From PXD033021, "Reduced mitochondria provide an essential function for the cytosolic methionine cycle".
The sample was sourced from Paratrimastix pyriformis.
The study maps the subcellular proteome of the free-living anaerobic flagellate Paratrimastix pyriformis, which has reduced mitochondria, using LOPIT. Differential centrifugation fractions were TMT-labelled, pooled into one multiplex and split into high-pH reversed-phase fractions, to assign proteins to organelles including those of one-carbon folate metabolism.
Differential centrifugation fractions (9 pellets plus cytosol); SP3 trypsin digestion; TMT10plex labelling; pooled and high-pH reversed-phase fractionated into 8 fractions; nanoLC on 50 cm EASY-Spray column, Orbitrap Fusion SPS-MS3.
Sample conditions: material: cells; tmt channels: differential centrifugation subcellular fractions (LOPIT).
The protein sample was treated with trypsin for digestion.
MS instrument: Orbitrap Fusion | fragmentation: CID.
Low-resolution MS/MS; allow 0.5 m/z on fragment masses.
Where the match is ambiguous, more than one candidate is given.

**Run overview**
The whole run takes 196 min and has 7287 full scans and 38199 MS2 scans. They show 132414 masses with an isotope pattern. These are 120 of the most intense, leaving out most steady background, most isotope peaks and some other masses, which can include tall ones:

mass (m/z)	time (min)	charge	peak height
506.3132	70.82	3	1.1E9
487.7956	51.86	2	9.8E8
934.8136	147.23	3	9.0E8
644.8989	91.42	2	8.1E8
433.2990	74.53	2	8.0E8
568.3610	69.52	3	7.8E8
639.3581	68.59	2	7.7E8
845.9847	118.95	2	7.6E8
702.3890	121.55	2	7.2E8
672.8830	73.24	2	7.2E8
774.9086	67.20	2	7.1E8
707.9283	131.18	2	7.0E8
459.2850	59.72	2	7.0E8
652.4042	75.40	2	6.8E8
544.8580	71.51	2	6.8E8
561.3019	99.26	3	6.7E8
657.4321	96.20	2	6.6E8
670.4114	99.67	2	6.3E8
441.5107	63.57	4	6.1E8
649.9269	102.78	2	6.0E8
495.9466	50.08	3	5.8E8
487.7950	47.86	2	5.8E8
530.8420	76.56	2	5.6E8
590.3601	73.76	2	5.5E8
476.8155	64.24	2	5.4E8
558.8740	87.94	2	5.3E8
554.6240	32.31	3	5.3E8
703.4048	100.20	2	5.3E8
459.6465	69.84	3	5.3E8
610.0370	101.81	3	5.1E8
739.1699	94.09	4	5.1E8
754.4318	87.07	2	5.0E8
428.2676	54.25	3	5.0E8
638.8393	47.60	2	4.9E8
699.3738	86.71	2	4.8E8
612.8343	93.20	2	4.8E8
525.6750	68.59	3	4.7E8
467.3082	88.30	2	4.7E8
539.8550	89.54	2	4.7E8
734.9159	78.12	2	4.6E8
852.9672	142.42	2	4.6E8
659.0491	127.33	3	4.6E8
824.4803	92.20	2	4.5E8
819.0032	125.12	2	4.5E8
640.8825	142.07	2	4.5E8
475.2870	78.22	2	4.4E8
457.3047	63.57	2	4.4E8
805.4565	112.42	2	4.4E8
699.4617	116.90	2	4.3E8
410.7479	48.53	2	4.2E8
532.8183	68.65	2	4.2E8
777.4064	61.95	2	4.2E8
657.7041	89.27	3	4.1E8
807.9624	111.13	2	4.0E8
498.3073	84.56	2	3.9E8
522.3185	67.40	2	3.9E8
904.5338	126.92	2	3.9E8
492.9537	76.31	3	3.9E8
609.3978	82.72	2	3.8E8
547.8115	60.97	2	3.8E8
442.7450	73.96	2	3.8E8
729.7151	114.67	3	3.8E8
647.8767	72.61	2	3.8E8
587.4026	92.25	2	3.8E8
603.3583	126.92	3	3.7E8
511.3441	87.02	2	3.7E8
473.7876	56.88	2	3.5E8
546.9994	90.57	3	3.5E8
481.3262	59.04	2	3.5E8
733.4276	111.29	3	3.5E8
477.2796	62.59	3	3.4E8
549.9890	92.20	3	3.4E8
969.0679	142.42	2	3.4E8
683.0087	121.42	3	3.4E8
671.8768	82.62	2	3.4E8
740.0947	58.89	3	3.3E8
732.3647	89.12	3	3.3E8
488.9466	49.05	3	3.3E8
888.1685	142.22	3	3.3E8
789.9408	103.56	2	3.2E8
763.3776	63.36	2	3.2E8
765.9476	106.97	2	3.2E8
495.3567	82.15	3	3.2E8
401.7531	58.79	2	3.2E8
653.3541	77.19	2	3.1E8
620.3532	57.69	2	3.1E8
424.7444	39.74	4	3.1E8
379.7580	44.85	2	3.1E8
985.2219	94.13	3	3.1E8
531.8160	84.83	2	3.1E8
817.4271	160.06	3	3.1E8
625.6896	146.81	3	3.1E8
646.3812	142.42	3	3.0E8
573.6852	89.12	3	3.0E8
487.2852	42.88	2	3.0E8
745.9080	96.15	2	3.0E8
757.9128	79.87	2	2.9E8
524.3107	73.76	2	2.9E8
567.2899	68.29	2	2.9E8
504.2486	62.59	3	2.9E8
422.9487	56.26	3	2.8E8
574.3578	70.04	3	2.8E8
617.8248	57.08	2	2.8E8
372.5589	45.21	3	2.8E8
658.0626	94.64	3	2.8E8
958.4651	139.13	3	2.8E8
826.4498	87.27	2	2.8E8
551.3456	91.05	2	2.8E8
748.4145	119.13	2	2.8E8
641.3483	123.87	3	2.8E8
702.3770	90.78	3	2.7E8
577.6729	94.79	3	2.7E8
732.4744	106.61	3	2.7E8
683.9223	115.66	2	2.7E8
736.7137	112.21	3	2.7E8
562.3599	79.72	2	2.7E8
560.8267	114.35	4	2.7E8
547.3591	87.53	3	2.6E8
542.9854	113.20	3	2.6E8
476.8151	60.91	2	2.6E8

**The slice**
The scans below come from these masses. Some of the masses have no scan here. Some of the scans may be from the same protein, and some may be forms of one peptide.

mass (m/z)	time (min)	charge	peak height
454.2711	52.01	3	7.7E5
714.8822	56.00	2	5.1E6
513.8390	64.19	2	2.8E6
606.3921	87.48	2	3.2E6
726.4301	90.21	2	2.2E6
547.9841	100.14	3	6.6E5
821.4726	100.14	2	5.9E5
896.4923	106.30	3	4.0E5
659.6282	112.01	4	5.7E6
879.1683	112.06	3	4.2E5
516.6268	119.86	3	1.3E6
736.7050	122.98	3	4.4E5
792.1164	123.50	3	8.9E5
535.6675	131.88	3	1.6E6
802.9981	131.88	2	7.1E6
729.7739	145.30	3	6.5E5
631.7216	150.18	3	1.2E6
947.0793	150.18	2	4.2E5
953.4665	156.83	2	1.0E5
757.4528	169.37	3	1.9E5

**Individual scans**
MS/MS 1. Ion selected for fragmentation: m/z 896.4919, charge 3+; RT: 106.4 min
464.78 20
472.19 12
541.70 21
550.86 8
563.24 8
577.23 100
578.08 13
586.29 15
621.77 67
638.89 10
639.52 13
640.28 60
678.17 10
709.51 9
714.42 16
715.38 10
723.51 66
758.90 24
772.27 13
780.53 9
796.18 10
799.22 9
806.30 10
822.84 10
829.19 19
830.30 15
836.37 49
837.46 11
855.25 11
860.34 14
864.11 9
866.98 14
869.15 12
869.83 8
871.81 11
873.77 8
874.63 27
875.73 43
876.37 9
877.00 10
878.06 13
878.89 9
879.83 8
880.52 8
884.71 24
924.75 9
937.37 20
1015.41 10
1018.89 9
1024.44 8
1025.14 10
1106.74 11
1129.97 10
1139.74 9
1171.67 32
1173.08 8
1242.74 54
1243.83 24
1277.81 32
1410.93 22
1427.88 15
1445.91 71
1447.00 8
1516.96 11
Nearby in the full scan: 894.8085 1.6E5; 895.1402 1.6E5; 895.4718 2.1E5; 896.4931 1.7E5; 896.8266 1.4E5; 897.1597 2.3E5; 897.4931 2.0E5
Proposed sequence: [+229.1629]-ALSDGVGVATAAPAPATATPVPAPAER
How sure: good, 90%
Fragment matches: 472.19 -> y4+; 639.52 -> y13++; 640.28 -> y6+; 723.51 -> y15++; 758.90 -> y16++; 772.27 -> b6+; 836.37 -> y8+; 837.46 -> y8+ isotope; 866.98 -> b18-H2O++; 875.73 -> b18++; 880.52 -> y19++; 937.37 -> y9+; 1024.44 -> b21++; 1171.67 -> b11+; 1242.74 -> b12+; 1243.83 -> b12+ isotope; 1277.81 -> y13+; 1410.93 -> b14+; 1445.91 -> y15+; 1447.00 -> y15+ isotope; 1516.96 -> y16+

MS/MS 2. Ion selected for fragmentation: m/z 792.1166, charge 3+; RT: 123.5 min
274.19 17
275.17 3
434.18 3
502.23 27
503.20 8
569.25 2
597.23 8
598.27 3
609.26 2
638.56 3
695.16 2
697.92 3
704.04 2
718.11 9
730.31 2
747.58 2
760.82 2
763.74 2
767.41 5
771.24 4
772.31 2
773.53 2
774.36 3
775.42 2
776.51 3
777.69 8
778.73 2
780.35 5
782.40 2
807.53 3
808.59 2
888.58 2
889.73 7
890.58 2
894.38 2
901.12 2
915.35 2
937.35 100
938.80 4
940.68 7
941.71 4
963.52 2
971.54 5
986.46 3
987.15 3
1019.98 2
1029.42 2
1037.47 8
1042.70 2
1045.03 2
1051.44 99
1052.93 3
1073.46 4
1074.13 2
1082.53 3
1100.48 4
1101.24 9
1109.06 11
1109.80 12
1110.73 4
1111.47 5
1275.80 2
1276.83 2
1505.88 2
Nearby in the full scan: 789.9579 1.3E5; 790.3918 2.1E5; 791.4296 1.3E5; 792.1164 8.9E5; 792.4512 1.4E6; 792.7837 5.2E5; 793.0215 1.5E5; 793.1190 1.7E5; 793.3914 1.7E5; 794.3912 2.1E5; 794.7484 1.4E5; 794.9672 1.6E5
Proposed sequence: [+229.1629]-GFYPISSTPVRPILDVEVR
How sure: firm, 99%
Fragment matches: 274.19 -> y2+; 434.18 -> b2+; 502.23 -> y4+; 503.20 -> y4+ isotope; 569.25 -> a3+; 597.23 -> b3+; 718.11 -> b11++; 730.31 -> y6+; 807.53 -> b5+; 808.59 -> b5+ isotope; 889.73 -> y16++; 894.38 -> b6+; 937.35 -> b15++; 986.46 -> b16++; 1045.03 -> y18++; 1051.44 -> b17++; 1082.53 -> b8+; 1100.48 -> b18++

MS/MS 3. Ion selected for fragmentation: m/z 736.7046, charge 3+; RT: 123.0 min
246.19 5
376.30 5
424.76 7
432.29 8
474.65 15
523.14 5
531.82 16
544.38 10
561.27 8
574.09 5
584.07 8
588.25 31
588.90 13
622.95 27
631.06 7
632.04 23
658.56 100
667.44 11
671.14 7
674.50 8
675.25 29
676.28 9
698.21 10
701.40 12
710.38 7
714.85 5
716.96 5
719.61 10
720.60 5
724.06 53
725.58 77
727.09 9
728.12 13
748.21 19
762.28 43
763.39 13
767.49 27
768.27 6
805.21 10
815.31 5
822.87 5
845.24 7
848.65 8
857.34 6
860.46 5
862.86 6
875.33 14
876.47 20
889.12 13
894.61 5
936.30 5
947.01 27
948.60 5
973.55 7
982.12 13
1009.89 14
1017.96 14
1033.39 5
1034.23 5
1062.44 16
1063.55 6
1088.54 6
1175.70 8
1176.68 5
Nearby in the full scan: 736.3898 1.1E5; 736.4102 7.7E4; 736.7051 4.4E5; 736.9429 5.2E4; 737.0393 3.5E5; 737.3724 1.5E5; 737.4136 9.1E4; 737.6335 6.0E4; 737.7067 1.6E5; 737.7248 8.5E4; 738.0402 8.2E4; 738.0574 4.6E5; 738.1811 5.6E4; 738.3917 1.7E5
Proposed sequence: [+229.1629]-EVENFVDISALSNEDAAR
How sure: firm, 99%
Fragment matches: 246.19 -> y2+; 432.29 -> y4+; 531.82 -> b7++; 561.27 -> y5+; 588.25 -> b8++; 622.95 -> b9-H2O++ or y12-NH3++; 632.04 -> b9++; 658.56 -> b10-H2O++; 667.44 -> b10++; 675.25 -> y6+; 676.28 -> y6+ isotope; 701.40 -> b4+; 714.85 -> b11-H2O++; 724.06 -> b11++; 762.28 -> y7+; 763.39 -> y7+ isotope; 767.49 -> b12++; 815.31 -> b13-H2O++; 857.34 -> y8-H2O+; 875.33 -> y8+; 889.12 -> b14++; 982.12 -> b16++; 1017.96 -> b17++; 1033.39 -> y10+; 1062.44 -> b7+; 1063.55 -> b7+ isotope

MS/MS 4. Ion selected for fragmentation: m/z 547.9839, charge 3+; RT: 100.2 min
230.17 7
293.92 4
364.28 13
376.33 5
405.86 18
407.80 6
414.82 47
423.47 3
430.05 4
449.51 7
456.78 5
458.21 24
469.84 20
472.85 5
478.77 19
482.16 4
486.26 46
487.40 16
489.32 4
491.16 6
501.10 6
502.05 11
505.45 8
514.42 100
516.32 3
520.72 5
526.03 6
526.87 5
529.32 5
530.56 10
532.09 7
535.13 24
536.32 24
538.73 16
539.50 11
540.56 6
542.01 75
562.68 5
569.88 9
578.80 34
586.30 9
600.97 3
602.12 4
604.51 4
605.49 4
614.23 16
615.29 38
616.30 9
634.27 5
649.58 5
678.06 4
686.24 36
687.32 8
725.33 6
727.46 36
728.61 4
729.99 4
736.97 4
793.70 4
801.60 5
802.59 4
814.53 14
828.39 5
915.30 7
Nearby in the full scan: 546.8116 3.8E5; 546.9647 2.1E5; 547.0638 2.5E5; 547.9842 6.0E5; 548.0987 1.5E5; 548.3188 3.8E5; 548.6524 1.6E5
Proposed sequence: [+229.1629]-AAEILTQAEPTLR
How sure: firm, 99%
Fragment matches: 364.28 -> b5++; 405.86 -> b6-H2O++; 407.80 -> y7++; 414.82 -> b6++; 458.21 -> y8++; 469.84 -> b7-H2O++; 478.77 -> b7++; 486.26 -> y4+; 487.40 -> y4+ isotope; 501.10 -> b3+; 505.45 -> b8-H2O++; 514.42 -> b8++; 542.01 -> precursor-H2O+++; 569.88 -> b9-H2O++; 578.80 -> b9++; 586.30 -> a4+; 614.23 -> b4+; 615.29 -> y5+; 616.30 -> y5+ isotope; 686.24 -> y6+; 687.32 -> y6+ isotope; 727.46 -> b5+; 728.61 -> b5+ isotope; 814.53 -> y7+; 828.39 -> b6+; 915.30 -> y8+

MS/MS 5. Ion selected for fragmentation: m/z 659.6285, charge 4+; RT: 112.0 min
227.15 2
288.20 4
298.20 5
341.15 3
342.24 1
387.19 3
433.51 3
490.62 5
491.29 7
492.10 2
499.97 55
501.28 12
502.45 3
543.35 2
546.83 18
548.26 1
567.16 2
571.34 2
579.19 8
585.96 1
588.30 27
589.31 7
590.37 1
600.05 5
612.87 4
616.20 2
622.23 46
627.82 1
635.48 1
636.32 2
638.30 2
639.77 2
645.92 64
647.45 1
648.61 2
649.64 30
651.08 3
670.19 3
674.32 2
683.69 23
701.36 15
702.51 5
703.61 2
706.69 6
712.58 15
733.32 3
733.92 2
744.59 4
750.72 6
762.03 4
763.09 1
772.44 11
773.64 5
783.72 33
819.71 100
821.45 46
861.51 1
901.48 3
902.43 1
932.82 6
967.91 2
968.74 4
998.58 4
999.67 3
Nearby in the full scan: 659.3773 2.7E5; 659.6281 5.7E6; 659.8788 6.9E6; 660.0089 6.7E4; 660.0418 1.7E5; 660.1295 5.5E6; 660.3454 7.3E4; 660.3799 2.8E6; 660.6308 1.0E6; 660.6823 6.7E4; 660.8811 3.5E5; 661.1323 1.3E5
Proposed sequence: [+229.1629]-LGLIHGHQIVPAGDPEALSNVLR
How sure: firm, 99%
Fragment matches: 288.20 -> y2+; 387.19 -> y3+; 499.97 -> y9++; 501.28 -> y4+; 502.45 -> y4+ isotope; 546.83 -> b14+++; 588.30 -> y5+; 589.31 -> y5+ isotope; 622.23 -> b16+++; 645.92 -> b17+++; 649.64 -> b10++; 683.69 -> b18+++; 701.36 -> y6+; 702.51 -> y6+ isotope; 712.58 -> b19+++; 733.32 -> b12++; 762.03 -> b13++; 772.44 -> y7+; 783.72 -> b21+++; 819.71 -> b14++; 821.45 -> b22+++; 901.48 -> y8+; 902.43 -> y8+ isotope; 998.58 -> y9+; 999.67 -> y9+ isotope

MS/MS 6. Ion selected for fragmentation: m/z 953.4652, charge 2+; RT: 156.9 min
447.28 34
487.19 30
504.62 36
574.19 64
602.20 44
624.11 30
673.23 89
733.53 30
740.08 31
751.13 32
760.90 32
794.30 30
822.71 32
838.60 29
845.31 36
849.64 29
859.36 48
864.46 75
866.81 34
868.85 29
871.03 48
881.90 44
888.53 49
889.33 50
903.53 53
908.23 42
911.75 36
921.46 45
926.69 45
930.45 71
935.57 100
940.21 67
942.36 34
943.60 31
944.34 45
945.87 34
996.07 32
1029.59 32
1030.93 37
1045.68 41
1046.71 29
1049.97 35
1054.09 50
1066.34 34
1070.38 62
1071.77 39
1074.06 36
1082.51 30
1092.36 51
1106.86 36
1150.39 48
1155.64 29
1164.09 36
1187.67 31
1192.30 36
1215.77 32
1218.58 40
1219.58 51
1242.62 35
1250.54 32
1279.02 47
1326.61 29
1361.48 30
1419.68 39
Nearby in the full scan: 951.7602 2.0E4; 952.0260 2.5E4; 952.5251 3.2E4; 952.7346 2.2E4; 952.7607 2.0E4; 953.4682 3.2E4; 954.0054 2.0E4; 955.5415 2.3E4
Proposed sequence: [+42.0106]-METATDSVVNELSAQLR
How sure: good, 90%
Fragment matches: 487.19 -> y4+; 574.19 -> y5+; 673.23 -> b6-H2O+; 930.45 -> y8+; 944.34 -> precursor-H2O++; 1029.59 -> y9+; 1215.77 -> y11+; 1219.58 -> b11+; 1419.68 -> b13+

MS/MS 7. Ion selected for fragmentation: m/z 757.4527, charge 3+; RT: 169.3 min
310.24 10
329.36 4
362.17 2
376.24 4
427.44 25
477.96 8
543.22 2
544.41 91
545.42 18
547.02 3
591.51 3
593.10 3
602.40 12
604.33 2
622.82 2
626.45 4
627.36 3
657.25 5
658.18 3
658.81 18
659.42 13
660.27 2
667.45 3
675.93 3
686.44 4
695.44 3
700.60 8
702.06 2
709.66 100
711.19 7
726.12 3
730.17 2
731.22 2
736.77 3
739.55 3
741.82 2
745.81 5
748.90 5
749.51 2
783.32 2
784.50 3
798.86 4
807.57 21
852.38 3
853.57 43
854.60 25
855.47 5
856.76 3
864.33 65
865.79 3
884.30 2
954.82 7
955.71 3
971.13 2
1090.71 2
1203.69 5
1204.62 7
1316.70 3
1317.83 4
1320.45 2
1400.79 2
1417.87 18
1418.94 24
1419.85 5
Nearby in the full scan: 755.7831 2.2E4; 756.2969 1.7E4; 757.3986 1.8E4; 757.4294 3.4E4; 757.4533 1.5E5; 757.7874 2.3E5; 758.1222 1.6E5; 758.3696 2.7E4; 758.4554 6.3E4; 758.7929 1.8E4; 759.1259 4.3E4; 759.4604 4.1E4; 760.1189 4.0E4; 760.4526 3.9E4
Proposed sequence: [+229.1629]-ILGLFEDADLTPVLPAK[+229.1629]
How sure: firm, 99%
Fragment matches: 329.36 -> y4++; 376.24 -> y1+; 427.44 -> y6++; 477.96 -> y7++; 544.41 -> y3+; 545.42 -> y3+ isotope; 602.40 -> b9++; 626.45 -> b4+; 658.81 -> b10++; 675.93 -> y11-H2O++; 700.60 -> b11-H2O++; 709.66 -> b11++; 739.55 -> y5-NH3+; 807.57 -> b13++; 853.57 -> y6+; 854.60 -> y6+ isotope; 864.33 -> b14++; 1203.69 -> b9+; 1316.70 -> b10+; 1417.87 -> b11+

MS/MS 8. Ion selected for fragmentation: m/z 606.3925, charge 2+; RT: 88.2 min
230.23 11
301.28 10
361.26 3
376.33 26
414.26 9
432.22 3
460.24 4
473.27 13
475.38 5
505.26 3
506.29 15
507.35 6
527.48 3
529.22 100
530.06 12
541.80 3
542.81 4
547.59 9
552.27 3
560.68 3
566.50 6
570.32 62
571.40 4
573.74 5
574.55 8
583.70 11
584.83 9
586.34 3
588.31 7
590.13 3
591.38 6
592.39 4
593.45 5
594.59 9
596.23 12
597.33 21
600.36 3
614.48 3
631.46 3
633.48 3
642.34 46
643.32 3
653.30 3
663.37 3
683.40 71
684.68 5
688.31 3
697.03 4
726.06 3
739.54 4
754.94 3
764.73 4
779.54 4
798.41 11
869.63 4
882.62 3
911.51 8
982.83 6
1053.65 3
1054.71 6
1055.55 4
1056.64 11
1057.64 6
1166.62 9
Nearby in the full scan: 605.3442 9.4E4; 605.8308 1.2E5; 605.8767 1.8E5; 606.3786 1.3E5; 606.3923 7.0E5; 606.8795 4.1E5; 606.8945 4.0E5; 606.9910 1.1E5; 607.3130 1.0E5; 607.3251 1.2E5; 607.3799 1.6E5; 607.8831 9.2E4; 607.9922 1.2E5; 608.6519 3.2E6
Proposed sequence: [+229.1629]-AIDLPPK[+229.1629]
How sure: firm, 99%
Fragment matches: 301.28 -> b1+; 376.33 -> y1+; 414.26 -> b2+; 473.27 -> y2+; 529.22 -> b3+; 530.06 -> b3+ isotope; 552.27 -> y3-H2O+; 570.32 -> y3+; 571.40 -> y3+ isotope; 597.33 -> precursor-H2O++; 642.34 -> b4+; 643.32 -> b4+ isotope; 683.40 -> y4+; 739.54 -> b5+; 798.41 -> y5+; 911.51 -> y6+

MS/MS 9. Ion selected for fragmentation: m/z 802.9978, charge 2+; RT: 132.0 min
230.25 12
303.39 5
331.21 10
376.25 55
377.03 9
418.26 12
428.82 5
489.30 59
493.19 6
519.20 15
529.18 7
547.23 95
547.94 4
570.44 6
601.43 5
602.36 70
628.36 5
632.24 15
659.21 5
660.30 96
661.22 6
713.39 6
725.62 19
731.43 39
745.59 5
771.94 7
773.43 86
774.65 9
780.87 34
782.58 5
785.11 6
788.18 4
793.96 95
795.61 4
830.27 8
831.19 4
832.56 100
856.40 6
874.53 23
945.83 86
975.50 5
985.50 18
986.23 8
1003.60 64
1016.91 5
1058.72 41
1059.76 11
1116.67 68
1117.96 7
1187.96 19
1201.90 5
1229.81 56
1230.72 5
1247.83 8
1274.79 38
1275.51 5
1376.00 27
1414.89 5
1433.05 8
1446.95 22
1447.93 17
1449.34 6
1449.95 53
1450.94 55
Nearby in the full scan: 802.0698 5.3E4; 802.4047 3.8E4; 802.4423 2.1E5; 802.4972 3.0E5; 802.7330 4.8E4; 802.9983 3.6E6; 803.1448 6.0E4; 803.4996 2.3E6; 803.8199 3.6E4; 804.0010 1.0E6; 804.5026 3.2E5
Proposed sequence: [+229.1629]-TSEIITELLK[+229.1629]
How sure: firm, 99%
Fragment matches: 303.39 -> a1+; 331.21 -> b1+; 376.25 -> y1+; 418.26 -> b2+; 489.30 -> y2+; 519.20 -> a3+; 529.18 -> b3-H2O+; 547.23 -> b3+; 602.36 -> y3+; 632.24 -> a4+; 660.30 -> b4+; 661.22 -> b4+ isotope; 713.39 -> y4-H2O+; 731.43 -> y4+; 745.59 -> a5+; 773.43 -> b5+; 793.96 -> precursor-H2O++; 832.56 -> y5+; 856.40 -> b6-H2O+; 874.53 -> b6+; 945.83 -> y6+; 975.50 -> a7+; 985.50 -> b7-H2O+; 1003.60 -> b7+; 1058.72 -> y7+; 1059.76 -> y7+ isotope; 1116.67 -> b8+; 1187.96 -> y8+; 1229.81 -> b9+; 1230.72 -> b9+ isotope; 1274.79 -> y9+

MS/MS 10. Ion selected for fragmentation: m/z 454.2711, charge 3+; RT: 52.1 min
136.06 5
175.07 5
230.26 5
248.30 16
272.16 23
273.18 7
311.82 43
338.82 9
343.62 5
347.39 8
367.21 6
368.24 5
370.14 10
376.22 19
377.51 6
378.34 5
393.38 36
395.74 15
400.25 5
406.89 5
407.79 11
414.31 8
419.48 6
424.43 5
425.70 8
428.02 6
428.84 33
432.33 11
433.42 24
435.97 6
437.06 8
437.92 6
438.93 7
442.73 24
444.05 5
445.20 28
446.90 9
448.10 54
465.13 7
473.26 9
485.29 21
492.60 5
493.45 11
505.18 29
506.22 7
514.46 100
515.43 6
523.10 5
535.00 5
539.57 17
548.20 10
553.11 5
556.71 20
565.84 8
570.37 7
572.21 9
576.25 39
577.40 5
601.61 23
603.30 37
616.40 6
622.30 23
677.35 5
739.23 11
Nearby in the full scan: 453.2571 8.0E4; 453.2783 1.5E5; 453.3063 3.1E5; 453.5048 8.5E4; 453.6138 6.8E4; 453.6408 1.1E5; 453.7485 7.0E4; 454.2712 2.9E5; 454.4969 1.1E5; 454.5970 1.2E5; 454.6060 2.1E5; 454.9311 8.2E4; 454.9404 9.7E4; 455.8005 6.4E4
Proposed sequence: [+229.1629]-IAAHYAEK[+229.1629]
How sure: good, 90%
Fragment matches: 136.06 -> imm. Y; 311.82 -> b4++; 370.14 -> y4++; 376.22 -> y1+; 393.38 -> b5++; 414.31 -> b2+; 428.84 -> b6++; 448.10 -> precursor-H2O+++; 485.29 -> b3+; 493.45 -> b7++; 505.18 -> y2+; 506.22 -> y2+ isotope; 576.25 -> y3+; 577.40 -> y3+ isotope; 622.30 -> b4+; 739.23 -> y4+

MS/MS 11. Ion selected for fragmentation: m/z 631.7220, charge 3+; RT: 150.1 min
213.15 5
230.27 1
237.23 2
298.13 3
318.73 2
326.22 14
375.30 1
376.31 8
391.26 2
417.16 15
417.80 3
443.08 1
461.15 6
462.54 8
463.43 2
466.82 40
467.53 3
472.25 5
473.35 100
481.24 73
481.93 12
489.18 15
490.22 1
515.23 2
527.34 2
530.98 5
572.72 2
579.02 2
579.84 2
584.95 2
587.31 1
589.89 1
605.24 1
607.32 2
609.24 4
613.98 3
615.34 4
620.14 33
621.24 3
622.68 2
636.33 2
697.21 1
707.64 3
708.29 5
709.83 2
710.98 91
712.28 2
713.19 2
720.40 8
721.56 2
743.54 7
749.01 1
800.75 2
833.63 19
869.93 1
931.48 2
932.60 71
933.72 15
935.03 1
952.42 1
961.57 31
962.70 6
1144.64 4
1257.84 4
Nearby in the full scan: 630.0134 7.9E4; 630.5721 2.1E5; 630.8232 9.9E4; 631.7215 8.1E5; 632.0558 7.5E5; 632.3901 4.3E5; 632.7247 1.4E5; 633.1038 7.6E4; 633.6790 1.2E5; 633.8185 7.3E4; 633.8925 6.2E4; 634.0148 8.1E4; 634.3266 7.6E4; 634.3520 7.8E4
Proposed sequence: [+229.1629]-TLYILVPDLYPK[+229.1629]
How sure: firm, 99%
Fragment matches: 237.23 -> y2++; 376.31 -> y1+; 417.16 -> b5++; 466.82 -> b6++; 472.25 -> y6-H2O++; 473.35 -> y2+; 481.24 -> y6++; 530.98 -> y7++; 710.98 -> b10++; 720.40 -> b4+; 721.56 -> b4+ isotope; 833.63 -> b5+; 932.60 -> b6+; 933.72 -> b6+ isotope; 961.57 -> y6+; 962.70 -> y6+ isotope; 1144.64 -> b8+; 1257.84 -> b9+

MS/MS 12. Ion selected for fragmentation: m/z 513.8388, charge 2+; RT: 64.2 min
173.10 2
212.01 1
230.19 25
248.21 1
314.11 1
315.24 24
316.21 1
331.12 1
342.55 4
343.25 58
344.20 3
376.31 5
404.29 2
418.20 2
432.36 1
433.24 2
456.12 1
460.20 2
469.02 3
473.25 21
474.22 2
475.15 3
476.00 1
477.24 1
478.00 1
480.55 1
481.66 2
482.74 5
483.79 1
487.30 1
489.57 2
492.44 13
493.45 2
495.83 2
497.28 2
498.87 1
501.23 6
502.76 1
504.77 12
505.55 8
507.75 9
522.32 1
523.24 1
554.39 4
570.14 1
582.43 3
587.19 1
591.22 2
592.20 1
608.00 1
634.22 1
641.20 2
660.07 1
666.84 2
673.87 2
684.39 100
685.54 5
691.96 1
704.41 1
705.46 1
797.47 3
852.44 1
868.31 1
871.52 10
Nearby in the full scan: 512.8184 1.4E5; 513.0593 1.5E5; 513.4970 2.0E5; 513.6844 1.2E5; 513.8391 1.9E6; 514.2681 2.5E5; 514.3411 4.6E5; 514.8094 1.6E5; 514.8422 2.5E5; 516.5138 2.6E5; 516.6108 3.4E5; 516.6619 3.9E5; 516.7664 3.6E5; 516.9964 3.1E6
Proposed sequence: unassigned

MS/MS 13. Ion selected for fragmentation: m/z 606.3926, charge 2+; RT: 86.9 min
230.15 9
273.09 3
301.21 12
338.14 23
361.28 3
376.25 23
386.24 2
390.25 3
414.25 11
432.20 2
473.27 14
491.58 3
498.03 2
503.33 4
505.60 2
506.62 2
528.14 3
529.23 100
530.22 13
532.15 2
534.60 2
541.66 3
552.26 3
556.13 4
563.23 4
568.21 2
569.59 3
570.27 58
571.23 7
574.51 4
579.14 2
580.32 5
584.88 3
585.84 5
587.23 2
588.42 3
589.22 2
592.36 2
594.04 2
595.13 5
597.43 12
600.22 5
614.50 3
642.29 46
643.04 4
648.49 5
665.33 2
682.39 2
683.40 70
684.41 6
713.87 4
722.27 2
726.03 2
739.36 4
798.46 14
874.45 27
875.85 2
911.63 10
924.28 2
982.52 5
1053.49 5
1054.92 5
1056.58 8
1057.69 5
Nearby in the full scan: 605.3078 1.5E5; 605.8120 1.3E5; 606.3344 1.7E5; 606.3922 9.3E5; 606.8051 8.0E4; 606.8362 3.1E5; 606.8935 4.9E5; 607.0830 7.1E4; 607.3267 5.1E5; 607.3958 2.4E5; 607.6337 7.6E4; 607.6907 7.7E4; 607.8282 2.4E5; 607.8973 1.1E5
Same precursor as scan 8. Shared peaks include scan 8's b4+, b5+, y1+, y2+, y3+, y4+, y5+ and y6+.
Proposed sequence: [+229.1629]-AIDLPPK[+229.1629]
How sure: firm, 99%
Fragment matches: 273.09 -> a1+; 301.21 -> b1+; 376.25 -> y1+; 386.24 -> a2+; 414.25 -> b2+; 473.27 -> y2+; 529.23 -> b3+; 530.22 -> b3+ isotope; 552.26 -> y3-H2O+; 570.27 -> y3+; 571.23 -> y3+ isotope; 597.43 -> precursor-H2O++; 642.29 -> b4+; 683.40 -> y4+; 684.41 -> y4+ isotope; 739.36 -> b5+; 798.46 -> y5+; 911.63 -> y6+

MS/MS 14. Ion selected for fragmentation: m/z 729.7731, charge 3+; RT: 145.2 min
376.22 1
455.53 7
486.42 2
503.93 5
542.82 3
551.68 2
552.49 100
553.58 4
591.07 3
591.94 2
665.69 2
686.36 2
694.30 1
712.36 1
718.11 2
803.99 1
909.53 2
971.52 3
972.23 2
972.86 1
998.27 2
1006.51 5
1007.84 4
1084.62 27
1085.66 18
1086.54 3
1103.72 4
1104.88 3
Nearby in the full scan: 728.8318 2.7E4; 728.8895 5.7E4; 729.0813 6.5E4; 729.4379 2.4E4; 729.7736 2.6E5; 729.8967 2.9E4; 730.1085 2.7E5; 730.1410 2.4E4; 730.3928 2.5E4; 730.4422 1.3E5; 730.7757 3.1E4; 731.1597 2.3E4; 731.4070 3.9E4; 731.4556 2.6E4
Proposed sequence: [+229.1629]-LITELGDLPPPPPLEK[+229.1629]
How sure: good, 90%
Fragment matches: 376.22 -> y1+; 455.53 -> y6++; 503.93 -> y7++; 542.82 -> b8++; 552.49 -> y8++; 686.36 -> b4+; 909.53 -> y6+; 971.52 -> b7+; 1006.51 -> y7+; 1084.62 -> b8+; 1085.66 -> b8+ isotope; 1103.72 -> y8+; 1104.88 -> y8+ isotope

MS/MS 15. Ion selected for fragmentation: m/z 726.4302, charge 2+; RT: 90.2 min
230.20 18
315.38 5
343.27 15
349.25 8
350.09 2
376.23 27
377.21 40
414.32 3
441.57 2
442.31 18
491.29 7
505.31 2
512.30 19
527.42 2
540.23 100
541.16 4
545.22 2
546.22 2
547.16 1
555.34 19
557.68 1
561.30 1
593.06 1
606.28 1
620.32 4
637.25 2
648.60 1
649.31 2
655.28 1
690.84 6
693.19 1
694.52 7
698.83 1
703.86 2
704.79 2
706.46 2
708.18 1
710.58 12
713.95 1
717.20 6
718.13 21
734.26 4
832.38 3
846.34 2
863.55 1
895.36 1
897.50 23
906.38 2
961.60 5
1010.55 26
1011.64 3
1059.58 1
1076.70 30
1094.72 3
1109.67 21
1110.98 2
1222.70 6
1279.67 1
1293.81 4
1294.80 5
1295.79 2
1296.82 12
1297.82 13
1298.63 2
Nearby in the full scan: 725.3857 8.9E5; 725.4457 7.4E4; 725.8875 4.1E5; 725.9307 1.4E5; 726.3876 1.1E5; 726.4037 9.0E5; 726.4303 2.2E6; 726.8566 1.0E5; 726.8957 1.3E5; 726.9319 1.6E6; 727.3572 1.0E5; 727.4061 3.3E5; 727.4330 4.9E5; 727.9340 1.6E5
Proposed sequence: [+229.1629]-LVFQETEK[+229.1629]
How sure: firm, 98%
Fragment matches: 315.38 -> a1+; 343.27 -> b1+; 376.23 -> y1+; 414.32 -> a2+; 442.31 -> b2+; 555.34 -> y7++; 1010.55 -> y6+; 1011.64 -> y6+ isotope; 1076.70 -> b7+; 1109.67 -> y7+

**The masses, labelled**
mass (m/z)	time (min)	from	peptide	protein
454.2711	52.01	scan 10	[+229.1629]-IAAHYAEK[+229.1629]	protein O-GlcNAc transferase (A0ABQ8UMS5)
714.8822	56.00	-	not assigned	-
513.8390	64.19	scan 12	not assigned	-
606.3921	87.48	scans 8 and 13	[+229.1629]-AIDLPPK[+229.1629]	Vacuolar protein sorting-associated protein 29 (A0ABQ8URZ9)
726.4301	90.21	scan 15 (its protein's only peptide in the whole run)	[+229.1629]-LVFQETEK[+229.1629]	Ribonuclease CAF1 (A0ABQ8UKJ9) (rests on one peptide)
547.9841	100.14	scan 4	[+229.1629]-AAEILTQAEPTLR	Activating signal cointegrator 1 complex subunit 1 (A0ABQ8UKS3)
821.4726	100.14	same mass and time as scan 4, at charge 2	[+229.1629]-AAEILTQAEPTLR	Activating signal cointegrator 1 complex subunit 1 (A0ABQ8UKS3)
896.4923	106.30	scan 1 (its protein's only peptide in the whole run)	[+229.1629]-ALSDGVGVATAAPAPATATPVPAPAER	Uncharacterized protein (A0ABQ8US82) (rests on one peptide)
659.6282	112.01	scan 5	[+229.1629]-LGLIHGHQIVPAGDPEALSNVLR	Vacuolar protein sorting-associated protein 29 (A0ABQ8URZ9)
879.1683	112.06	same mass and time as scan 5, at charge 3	[+229.1629]-LGLIHGHQIVPAGDPEALSNVLR	Vacuolar protein sorting-associated protein 29 (A0ABQ8URZ9)
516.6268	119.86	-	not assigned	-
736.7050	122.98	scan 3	[+229.1629]-EVENFVDISALSNEDAAR	protein O-GlcNAc transferase (A0ABQ8UMS5)
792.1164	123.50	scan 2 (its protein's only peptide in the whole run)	[+229.1629]-GFYPISSTPVRPILDVEVR	Histidine phosphatase superfamily (A0ABQ8UR72) (rests on one peptide)
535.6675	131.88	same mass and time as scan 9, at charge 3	[+229.1629]-TSEIITELLK[+229.1629]	Ribosome production factor 2 homolog (A0ABQ8UQP0)
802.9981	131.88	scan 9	[+229.1629]-TSEIITELLK[+229.1629]	Ribosome production factor 2 homolog (A0ABQ8UQP0)
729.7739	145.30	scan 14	[+229.1629]-LITELGDLPPPPPLEK[+229.1629]	Activating signal cointegrator 1 complex subunit 1 (A0ABQ8UKS3)
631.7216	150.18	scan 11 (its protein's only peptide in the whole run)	[+229.1629]-TLYILVPDLYPK[+229.1629]	Parp8 protein (A0ABQ8UPK0) (rests on one peptide)
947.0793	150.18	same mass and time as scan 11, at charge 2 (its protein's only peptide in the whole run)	[+229.1629]-TLYILVPDLYPK[+229.1629]	Parp8 protein (A0ABQ8UPK0) (rests on one peptide)
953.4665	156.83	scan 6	[+42.0106]-METATDSVVNELSAQLR	Ribosome production factor 2 homolog (A0ABQ8UQP0)
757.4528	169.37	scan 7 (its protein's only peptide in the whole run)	[+229.1629]-ILGLFEDADLTPVLPAK[+229.1629]	Integrator complex subunit 6 (A0ABQ8ULN9) (rests on one peptide)

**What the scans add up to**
- Scans 3 and 10: 2 peptides of protein O-GlcNAc transferase (PAPYR_3098, A0ABQ8UMS5). These scans cover residues 401-408 and 499-516 of its 915 residues.
- Scans 4 and 14: 2 peptides of Activating signal cointegrator 1 complex subunit 1 (PAPYR_4203, A0ABQ8UKS3). These scans cover residues 20-35 and 198-210 of its 564 residues.
- Scans 5, 8 and 13: 2 peptides of Vacuolar protein sorting-associated protein 29 (PAPYR_1589, A0ABQ8URZ9). These scans cover residues 21-27 and 88-110 of its 201 residues.
- Scans 6 and 9: 2 peptides of Ribosome production factor 2 homolog (PAPYR_3251, A0ABQ8UQP0). These scans cover residues 1-17 and 50-59 of its 431 residues.